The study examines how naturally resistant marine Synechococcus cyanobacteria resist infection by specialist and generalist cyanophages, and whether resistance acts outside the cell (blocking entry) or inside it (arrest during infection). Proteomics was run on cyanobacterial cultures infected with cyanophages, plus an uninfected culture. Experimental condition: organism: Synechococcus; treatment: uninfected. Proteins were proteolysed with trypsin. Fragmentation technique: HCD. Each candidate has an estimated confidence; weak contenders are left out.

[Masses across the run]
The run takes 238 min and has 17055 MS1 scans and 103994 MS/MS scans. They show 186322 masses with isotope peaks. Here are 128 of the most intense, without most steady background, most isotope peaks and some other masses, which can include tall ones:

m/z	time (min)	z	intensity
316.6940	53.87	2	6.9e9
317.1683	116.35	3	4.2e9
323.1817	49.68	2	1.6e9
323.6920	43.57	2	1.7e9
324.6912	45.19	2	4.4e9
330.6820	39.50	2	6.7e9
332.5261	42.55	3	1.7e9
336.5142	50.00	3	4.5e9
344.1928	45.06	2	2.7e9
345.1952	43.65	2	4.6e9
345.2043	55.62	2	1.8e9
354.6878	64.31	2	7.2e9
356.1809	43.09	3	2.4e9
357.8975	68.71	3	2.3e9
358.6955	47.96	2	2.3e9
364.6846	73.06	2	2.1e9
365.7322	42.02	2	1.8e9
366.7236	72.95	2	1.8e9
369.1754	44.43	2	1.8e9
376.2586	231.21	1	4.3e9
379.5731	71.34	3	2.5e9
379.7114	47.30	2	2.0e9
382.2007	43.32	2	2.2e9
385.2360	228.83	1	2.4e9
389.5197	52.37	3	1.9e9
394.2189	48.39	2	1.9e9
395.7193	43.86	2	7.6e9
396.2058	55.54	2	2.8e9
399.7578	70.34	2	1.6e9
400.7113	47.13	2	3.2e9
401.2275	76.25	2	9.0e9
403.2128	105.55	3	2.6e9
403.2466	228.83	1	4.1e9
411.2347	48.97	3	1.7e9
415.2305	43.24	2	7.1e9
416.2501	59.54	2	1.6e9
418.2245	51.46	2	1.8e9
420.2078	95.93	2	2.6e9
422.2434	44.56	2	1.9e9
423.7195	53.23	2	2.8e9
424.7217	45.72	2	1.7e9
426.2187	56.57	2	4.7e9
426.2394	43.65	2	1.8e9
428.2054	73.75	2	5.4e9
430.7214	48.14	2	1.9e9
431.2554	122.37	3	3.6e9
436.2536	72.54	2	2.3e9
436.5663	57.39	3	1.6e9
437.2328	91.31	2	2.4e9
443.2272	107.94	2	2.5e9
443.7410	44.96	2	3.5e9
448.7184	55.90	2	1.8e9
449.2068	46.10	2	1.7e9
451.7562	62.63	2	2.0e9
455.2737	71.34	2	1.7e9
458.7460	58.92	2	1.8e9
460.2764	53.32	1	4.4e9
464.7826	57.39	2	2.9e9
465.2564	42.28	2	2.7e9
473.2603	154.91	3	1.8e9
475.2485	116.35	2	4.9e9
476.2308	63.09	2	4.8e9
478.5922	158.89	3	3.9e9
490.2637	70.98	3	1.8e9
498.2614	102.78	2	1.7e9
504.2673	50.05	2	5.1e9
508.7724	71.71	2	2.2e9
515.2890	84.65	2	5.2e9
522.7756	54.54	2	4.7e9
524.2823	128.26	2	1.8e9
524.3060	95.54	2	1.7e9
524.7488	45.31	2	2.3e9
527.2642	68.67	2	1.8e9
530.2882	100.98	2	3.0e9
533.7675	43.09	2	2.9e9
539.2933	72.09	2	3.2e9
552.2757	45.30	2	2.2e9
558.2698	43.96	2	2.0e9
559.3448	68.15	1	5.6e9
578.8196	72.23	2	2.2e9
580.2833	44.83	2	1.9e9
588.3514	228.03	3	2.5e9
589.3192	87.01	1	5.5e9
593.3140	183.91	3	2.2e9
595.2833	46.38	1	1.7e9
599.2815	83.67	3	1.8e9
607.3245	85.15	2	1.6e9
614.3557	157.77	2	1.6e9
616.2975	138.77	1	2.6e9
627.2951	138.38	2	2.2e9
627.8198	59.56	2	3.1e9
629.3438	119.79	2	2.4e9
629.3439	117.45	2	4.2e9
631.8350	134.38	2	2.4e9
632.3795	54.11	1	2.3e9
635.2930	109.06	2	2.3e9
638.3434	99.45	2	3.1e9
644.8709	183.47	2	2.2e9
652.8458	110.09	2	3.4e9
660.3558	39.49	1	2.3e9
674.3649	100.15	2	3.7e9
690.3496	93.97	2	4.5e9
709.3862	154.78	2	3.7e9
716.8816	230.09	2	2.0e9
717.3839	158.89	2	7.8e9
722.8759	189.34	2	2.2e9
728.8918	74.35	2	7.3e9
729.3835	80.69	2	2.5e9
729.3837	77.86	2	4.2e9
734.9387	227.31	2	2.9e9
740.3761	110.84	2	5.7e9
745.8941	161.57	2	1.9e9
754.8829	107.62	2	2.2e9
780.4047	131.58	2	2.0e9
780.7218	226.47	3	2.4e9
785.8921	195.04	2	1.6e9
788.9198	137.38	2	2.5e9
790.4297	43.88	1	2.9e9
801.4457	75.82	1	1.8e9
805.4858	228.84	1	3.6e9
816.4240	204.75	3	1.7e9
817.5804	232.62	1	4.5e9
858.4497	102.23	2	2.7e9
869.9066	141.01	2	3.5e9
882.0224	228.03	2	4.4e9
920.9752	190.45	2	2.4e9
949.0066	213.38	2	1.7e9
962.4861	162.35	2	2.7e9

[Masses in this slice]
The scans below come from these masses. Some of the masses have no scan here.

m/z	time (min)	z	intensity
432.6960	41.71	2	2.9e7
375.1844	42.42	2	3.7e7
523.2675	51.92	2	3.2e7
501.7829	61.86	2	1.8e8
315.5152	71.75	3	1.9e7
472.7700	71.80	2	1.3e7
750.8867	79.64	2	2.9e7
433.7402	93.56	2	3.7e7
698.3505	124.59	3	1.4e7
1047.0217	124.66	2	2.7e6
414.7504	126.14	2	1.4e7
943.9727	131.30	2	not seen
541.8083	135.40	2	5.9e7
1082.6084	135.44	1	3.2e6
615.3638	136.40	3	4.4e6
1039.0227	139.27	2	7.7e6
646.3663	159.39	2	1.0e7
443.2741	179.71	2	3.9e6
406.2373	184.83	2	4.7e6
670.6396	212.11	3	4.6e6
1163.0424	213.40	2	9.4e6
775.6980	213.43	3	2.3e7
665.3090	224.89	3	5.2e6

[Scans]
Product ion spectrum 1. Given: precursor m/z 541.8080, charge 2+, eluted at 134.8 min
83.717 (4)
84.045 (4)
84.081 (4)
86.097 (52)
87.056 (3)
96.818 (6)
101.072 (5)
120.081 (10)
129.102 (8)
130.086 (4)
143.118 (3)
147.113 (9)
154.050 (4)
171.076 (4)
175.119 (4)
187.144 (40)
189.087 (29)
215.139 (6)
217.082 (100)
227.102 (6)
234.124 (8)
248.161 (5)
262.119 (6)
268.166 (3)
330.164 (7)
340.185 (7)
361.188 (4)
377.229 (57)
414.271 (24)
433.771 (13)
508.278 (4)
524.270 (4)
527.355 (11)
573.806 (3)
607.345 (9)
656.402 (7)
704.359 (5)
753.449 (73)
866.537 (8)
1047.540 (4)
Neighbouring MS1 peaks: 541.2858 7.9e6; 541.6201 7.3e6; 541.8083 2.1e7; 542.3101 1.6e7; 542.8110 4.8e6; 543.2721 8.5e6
Marked peaks: 147.113 y1; 414.271 y4; 527.355 y5; 656.402 y6; 753.449 y7; 377.229 y7++; 866.537 y8; 433.771 y8++; 217.082 b2; 330.164 b3; 129.102 y1-H2O; 130.086 y1-NH3; 189.087 a2; 227.102 int(PE); 268.166 int(PAV); 340.185 int(ELP); 508.278 int(PELPA); 607.345 int(PELPAV); 84.045 imm E-H2O; 84.081 imm K-NH3; 86.097 imm L/I
Candidate: SELPELPAVK
Posterior probability: 99%

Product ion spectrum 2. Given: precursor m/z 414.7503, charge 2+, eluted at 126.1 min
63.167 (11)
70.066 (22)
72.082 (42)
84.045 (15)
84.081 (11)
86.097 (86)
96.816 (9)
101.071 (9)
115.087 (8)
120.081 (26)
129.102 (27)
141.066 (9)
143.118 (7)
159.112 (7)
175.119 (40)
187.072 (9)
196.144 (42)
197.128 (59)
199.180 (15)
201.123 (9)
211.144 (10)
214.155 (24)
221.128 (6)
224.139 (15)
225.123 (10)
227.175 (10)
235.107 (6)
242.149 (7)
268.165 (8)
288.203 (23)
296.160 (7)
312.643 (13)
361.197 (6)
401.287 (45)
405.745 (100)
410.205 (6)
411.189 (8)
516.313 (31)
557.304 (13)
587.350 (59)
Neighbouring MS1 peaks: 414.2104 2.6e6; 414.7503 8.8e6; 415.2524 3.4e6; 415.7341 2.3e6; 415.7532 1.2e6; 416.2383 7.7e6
Marked peaks: 175.119 y1; 288.203 y2; 401.287 y3; 516.313 y4; 587.350 y5; 242.149 b2; 224.139 b2-H2O; 225.123 b2-NH3; 296.160 b3-NH3; 410.205 b4-H2O; 411.189 b4-NH3; 101.071 a1; 214.155 a2; 405.745 p-H2O++; 187.072 int(AD); 199.180 int(LL-CO); 227.175 int(LL); 84.045 imm Q-NH3; 86.097 imm L/I
Candidate: QLADLLR
Posterior probability: 99%

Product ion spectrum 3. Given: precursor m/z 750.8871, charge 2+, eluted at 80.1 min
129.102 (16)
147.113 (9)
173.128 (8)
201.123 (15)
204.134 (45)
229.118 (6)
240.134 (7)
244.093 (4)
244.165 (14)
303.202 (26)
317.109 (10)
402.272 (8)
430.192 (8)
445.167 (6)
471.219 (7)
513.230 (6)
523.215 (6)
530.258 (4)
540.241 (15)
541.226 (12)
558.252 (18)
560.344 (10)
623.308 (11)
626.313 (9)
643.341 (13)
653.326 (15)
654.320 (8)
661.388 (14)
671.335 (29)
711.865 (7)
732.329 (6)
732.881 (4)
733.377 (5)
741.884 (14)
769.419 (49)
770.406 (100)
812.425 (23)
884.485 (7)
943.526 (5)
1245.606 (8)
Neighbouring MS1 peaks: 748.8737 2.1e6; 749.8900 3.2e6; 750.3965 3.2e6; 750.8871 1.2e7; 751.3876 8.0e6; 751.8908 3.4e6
Marked peaks: 147.113 y1; 244.165 y2; 884.485 y8; 229.118 b2; 129.102 y1-H2O; 201.123 a2
Candidate: DLEEKAEIQQAPK selected as M+2
Posterior probability: 45%

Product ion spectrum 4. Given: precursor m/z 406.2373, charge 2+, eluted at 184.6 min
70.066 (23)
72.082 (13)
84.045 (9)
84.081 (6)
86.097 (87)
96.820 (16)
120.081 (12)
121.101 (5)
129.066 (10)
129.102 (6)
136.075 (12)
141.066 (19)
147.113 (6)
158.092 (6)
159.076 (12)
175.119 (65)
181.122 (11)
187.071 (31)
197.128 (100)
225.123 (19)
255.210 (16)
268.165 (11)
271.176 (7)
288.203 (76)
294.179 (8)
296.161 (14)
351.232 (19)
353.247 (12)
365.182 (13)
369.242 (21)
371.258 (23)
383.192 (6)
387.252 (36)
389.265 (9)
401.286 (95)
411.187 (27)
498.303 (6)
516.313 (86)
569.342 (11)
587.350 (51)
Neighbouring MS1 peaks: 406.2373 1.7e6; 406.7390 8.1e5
Relative to scan 2, this peptide measures about 17.03 Da lighter. The peaks in common include scan 2's y1, y2, y3, y4 and y5. Shifted by that mass: scan 2's b2 to 225.123.
Marked peaks: 175.119 y1; 288.203 y2; 401.286 y3; 516.313 y4; 587.350 y5; 294.179 y5++; 225.123 b2; 296.161 b3; 411.187 b4; 158.092 y1-NH3; 271.176 y2-NH3; 498.303 y4-H2O; 569.342 y5-H2O; 84.045 a1; 197.128 a2; 268.165 a3; 383.192 a4; 159.076 int(AD-CO); 187.071 int(AD); 86.097 imm L/I
Candidate: [Gln->pyro-Glu]-QLADLLR
Posterior probability: 99%

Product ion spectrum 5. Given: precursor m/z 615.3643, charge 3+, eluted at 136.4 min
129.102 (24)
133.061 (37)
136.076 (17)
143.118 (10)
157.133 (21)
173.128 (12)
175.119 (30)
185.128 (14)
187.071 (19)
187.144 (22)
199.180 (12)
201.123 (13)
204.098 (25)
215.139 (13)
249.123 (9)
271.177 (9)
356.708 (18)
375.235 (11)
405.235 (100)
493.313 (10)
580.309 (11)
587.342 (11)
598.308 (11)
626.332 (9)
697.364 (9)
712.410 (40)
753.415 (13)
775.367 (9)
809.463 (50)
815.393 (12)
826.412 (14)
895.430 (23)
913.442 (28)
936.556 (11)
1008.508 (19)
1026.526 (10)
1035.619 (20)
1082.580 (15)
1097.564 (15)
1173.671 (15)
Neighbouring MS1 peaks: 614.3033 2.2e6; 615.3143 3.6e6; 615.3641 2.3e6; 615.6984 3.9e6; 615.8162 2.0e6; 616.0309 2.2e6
Marked peaks: 175.119 y1; 712.410 y6; 356.708 y6++; 809.463 y7; 405.235 y7++; 1173.671 y11; 587.342 y11++; 185.128 b2; 936.556 b10; 1035.619 b11; 271.177 y2-NH3; 157.133 a2; 187.144 int(LT-CO); 215.139 int(LT)
Candidate: ALTSGLKPPAVPPQAQLR
Posterior probability: 90%

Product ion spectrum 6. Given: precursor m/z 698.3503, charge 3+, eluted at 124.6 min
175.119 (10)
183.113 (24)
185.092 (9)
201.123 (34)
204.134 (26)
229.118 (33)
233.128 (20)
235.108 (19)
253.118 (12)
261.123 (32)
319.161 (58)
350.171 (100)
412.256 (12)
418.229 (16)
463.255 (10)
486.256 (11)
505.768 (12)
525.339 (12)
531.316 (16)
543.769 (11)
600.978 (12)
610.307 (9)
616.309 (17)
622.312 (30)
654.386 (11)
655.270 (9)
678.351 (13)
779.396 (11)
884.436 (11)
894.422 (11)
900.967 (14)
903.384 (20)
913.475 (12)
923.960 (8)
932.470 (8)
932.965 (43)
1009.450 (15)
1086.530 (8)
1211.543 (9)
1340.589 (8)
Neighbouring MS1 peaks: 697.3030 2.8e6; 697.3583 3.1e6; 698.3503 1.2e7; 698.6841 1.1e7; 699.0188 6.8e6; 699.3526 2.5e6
Marked peaks: 204.134 y2; 319.161 y3; 418.229 y4; 531.316 y5; 678.351 y6; 779.396 y7; 894.422 y8; 1009.450 y9; 1211.543 y11; 1340.589 y12; 884.436 y16++; 932.965 y17++; 622.312 y17+++; 229.118 b2; 900.967 y17-CH4SO++; 923.960 y17-H2O++; 201.123 a2; 185.092 int(PS); 412.256 int(PSVK); 525.339 int(PSVKI); 654.386 int(PSVKIE)
Candidate: LDPSVKIETTDDTM[Oxidation]LVN[Deamidated]GK
Posterior probability: 99%

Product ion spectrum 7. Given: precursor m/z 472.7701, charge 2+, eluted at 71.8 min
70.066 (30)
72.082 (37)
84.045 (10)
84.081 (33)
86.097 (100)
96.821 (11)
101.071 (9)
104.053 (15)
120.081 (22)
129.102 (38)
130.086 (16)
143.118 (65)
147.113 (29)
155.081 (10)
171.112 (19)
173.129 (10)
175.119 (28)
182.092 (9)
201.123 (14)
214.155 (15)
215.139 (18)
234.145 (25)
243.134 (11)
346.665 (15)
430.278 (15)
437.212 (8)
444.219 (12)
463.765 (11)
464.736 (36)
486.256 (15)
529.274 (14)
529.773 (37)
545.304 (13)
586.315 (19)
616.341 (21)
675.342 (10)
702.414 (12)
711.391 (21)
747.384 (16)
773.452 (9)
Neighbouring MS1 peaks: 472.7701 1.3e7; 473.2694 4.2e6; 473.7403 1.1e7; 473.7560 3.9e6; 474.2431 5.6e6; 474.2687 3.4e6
Marked peaks: 147.113 y1; 234.145 y2; 711.391 b6; 129.102 y1-H2O; 130.086 y1-NH3; 201.123 y4-NH3++; 463.765 p-H2O++; 70.066 imm P; 84.081 imm K-NH3; 86.097 imm L/I
Candidate: WRPSLASK
Posterior probability: 90%
Likely interfering peptide: QAMADALAR (2+, m/z 473.74): 175.119 y1; 430.278 y4; 545.304 y5; 616.341 y6; 747.384 y7

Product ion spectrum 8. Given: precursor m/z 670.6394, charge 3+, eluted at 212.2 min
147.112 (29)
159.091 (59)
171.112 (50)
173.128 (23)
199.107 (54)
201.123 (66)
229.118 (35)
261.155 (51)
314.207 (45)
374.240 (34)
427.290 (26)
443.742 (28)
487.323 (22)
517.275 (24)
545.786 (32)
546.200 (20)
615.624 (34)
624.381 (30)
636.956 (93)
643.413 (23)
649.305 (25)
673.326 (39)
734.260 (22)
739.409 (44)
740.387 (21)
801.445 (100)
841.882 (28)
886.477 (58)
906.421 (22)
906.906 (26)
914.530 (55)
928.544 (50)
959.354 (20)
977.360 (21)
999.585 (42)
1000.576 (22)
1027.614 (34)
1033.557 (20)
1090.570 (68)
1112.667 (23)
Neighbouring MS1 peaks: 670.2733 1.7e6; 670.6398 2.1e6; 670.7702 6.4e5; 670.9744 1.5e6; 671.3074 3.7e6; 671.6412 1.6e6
Marked peaks: 147.112 y1; 261.155 y2; 374.240 y3; 487.323 y4; 624.381 y5; 739.409 y6; 886.477 y7; 443.742 y7++; 517.275 y8++; 1090.570 y9; 545.786 y9++; 841.882 y14++; 636.956 y16+++; 199.107 b2; 734.260 b7; 977.360 b9; 959.354 b9-H2O; 171.112 a2; 649.305 p-CH4SO+++; 159.091 imm W
Candidate: TPEGM[Oxidation]DSWGFFDHLLNK
Posterior probability: 99%

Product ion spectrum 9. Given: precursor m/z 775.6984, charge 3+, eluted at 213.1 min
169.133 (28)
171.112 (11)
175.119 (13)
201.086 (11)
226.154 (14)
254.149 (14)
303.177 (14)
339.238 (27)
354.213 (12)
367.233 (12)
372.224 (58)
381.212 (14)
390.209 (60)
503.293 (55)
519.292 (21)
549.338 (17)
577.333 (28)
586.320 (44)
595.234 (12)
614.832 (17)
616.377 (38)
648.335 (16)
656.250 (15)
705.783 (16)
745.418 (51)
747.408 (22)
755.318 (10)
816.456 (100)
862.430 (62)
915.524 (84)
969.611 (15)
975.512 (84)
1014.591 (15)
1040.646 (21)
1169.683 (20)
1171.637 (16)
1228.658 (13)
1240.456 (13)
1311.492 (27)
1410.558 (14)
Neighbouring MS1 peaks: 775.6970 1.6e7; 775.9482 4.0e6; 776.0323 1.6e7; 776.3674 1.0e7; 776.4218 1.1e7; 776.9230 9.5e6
Marked peaks: 175.119 y1; 303.177 y2; 390.209 y3; 503.293 y4; 616.377 y5; 745.418 y6; 816.456 y7; 915.524 y8; 1014.591 y9; 595.234 b5; 1240.456 b11; 1311.492 b12; 1410.558 b13; 171.112 int(AV); 201.086 int(AE)
Candidate: NSTEYDQSAEDAVVAELISQR
Posterior probability: 99%

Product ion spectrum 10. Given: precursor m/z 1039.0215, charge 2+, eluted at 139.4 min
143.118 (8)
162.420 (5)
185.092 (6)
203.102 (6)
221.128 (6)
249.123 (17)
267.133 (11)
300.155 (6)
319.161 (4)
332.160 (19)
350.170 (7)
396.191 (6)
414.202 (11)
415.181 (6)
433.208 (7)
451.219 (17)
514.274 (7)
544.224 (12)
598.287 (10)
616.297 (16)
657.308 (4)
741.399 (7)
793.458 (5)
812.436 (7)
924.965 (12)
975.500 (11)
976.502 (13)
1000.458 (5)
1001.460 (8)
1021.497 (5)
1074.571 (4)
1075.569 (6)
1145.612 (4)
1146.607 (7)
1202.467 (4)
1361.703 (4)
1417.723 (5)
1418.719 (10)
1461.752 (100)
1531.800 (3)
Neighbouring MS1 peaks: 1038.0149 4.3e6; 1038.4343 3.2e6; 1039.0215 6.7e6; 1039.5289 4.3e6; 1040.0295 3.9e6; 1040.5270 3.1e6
Marked peaks: no ion series assigned
Candidate: not identified

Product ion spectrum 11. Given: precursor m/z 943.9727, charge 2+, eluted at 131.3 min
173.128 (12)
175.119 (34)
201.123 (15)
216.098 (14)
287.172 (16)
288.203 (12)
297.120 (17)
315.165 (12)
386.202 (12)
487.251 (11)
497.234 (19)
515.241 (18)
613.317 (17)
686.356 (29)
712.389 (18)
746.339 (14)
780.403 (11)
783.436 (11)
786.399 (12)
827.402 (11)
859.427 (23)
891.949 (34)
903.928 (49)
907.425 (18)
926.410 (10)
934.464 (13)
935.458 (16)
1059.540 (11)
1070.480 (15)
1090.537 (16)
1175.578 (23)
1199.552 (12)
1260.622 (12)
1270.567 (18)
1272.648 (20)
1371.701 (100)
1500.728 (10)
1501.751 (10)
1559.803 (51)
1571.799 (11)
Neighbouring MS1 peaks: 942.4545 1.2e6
Marked peaks: 175.119 y1; 1175.578 y10; 1371.701 y12; 686.356 y12++; 1500.728 y13; 1571.799 y14; 786.399 y14++; 216.098 b3; 315.165 b4; 386.202 b5; 515.241 b6; 827.402 y15-NH3++; 497.234 b6-H2O; 287.172 a4; 487.251 a6; 934.464 p-H2O++
Candidate: TGGVAEPVGSDELNAWKR selected as M+1
Posterior probability: 90%

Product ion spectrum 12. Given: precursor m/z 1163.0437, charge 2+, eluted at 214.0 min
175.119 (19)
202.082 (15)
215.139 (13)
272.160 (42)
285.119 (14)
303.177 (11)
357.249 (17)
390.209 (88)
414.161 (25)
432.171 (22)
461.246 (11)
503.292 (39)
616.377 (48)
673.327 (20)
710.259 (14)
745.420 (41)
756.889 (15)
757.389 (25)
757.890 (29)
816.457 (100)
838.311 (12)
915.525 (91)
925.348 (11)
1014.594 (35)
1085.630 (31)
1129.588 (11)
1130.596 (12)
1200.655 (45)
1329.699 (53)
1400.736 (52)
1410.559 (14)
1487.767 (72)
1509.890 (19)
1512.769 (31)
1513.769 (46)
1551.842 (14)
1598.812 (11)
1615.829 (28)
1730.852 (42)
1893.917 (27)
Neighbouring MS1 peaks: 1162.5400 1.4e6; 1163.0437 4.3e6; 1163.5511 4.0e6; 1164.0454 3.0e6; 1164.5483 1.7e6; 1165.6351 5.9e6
Same neutral mass as scan 9, in a different charge state. Recurring here: that scan's y2, y3, y4, y5, y6, y7, y8 and y9.
Marked peaks: 175.119 y1; 303.177 y2; 390.209 y3; 503.292 y4; 616.377 y5; 745.420 y6; 816.457 y7; 915.525 y8; 1014.594 y9; 1085.630 y10; 1200.655 y11; 1329.699 y12; 1400.736 y13; 1487.767 y14; 1615.829 y15; 1730.852 y16; 1893.917 y17; 202.082 b2; 432.171 b4; 710.259 b6; 925.348 b8; 1410.559 b13; 1598.812 y15-NH3; 285.119 b3-H2O; 414.161 b4-H2O
Candidate: NSTEYDQSAEDAVVAELISQR
Posterior probability: 99%

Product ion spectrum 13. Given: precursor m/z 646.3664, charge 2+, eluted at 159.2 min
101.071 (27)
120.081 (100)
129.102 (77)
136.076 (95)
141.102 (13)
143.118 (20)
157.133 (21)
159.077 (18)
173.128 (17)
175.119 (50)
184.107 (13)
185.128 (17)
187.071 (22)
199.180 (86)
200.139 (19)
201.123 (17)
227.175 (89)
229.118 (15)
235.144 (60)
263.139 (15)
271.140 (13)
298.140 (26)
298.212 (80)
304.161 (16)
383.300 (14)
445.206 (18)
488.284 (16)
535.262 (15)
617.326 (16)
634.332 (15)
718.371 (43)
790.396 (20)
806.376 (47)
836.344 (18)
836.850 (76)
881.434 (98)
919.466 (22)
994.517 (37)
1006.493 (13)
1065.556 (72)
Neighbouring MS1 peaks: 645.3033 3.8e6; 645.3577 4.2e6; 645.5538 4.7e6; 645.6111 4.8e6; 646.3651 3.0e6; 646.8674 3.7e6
Marked peaks: 175.119 y1; 304.161 y2; 488.284 y4; 617.326 y5; 718.371 y6; 881.434 y7; 994.517 y8; 1065.556 y9; 227.175 b2; 298.212 b3; 199.180 a2; 157.133 int(LA-CO); 185.128 int(LA); 136.076 imm Y
Candidate: LLAIYTEAIER
Posterior probability: 99%

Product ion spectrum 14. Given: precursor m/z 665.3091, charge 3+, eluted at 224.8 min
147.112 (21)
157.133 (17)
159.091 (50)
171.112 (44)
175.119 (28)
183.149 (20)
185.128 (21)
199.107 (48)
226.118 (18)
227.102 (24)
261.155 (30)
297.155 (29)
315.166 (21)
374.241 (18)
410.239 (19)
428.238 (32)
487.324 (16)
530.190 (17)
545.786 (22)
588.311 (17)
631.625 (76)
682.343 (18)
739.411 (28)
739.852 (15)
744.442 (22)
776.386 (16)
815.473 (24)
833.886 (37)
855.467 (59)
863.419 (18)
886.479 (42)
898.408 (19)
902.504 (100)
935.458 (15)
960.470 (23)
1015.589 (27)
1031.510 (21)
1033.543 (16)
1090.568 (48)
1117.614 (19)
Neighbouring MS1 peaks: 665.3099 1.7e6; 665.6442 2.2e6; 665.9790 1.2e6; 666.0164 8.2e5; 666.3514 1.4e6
Relative to scan 8, this peptide measures about 15.99 Da lighter. Recurring here: that scan's y1, y2, y3, y4, y6, y7, y9 and y9++. Shifted by that mass, divided by the ion's charge: scan 8's y14++ to 833.886, y16+++ to 631.625.
Marked peaks: 147.112 y1; 261.155 y2; 374.241 y3; 487.324 y4; 739.411 y6; 886.479 y7; 1033.543 y8; 1090.568 y9; 545.786 y9++; 682.343 y11++; 739.852 y12++; 833.886 y14++; 898.408 y15++; 631.625 y16+++; 199.107 b2; 171.112 a2; 227.102 int(PE); 530.190 int(PEGMD); 159.091 imm W
Candidate: TPEGMDSWGFFDHLLNK
Posterior probability: 99%

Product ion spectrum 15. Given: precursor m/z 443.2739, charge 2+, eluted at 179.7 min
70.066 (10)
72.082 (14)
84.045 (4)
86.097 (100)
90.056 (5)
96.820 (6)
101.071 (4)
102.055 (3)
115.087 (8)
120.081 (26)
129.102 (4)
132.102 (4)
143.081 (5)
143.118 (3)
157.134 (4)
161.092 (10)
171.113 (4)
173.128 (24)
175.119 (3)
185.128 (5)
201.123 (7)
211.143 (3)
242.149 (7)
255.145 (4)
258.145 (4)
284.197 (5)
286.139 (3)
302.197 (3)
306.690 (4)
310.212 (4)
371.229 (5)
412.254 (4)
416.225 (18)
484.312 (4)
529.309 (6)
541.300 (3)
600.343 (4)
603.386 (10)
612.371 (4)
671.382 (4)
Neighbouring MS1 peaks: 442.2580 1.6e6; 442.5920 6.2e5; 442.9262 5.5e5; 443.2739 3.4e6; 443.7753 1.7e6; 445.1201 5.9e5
Marked peaks: 90.056 y1; 161.092 y2; 201.123 b2; 258.145 b3; 371.229 b4; 484.312 b5; 612.371 b6; 143.081 y2-H2O; 173.128 a2; 143.118 int(IG-CO); 157.134 int(LA-CO); 171.113 int(IG); 185.128 int(LA); 242.149 int(IQ); 284.197 int(IGL); 412.254 int(GLIQ); 84.045 imm Q-NH3; 86.097 imm L/I; 101.071 imm Q
Candidate: SIGLIQLAA
Posterior probability: 95%

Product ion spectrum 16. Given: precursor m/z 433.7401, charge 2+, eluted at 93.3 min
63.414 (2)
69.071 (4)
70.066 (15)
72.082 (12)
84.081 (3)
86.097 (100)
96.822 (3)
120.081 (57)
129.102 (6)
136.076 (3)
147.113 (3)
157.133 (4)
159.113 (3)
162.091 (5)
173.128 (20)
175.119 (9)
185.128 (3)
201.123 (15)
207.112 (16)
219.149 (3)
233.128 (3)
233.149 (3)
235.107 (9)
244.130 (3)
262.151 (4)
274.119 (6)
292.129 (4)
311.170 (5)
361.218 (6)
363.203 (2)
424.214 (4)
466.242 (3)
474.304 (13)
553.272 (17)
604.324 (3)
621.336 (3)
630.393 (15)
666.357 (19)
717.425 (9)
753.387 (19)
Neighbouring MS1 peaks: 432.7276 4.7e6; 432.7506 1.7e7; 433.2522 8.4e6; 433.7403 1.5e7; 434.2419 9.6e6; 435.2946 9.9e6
Marked peaks: 175.119 y1; 466.242 y3; 553.272 y4; 666.357 y5; 753.387 y6; 201.123 b2; 173.128 a2; 292.129 int(QY); 86.097 imm L/I; 136.076 imm Y
Candidate: ISLSQYR
Posterior probability: 98%

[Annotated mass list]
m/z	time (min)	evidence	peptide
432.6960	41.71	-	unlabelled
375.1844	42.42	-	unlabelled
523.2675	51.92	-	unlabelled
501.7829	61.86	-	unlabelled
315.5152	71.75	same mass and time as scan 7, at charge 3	WRPSLASK
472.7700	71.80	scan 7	WRPSLASK
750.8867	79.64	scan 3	DLEEKAEIQQAPK selected as M+2 (only a guess)
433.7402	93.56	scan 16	ISLSQYR
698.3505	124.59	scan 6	LDPSVKIETTDDTM[Oxidation]LVN[Deamidated]GK
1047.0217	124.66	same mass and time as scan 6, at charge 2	LDPSVKIETTDDTM[Oxidation]LVN[Deamidated]GK
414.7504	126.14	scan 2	QLADLLR
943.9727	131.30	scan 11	TGGVAEPVGSDELNAWKR selected as M+1
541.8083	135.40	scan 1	SELPELPAVK
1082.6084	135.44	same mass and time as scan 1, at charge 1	SELPELPAVK
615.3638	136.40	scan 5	ALTSGLKPPAVPPQAQLR
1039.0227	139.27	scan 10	unlabelled
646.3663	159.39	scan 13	LLAIYTEAIER
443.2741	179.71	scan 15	SIGLIQLAA
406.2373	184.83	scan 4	[Gln->pyro-Glu]-QLADLLR
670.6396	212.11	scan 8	TPEGM[Oxidation]DSWGFFDHLLNK
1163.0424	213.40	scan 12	NSTEYDQSAEDAVVAELISQR
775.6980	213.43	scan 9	NSTEYDQSAEDAVVAELISQR
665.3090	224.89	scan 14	TPEGMDSWGFFDHLLNK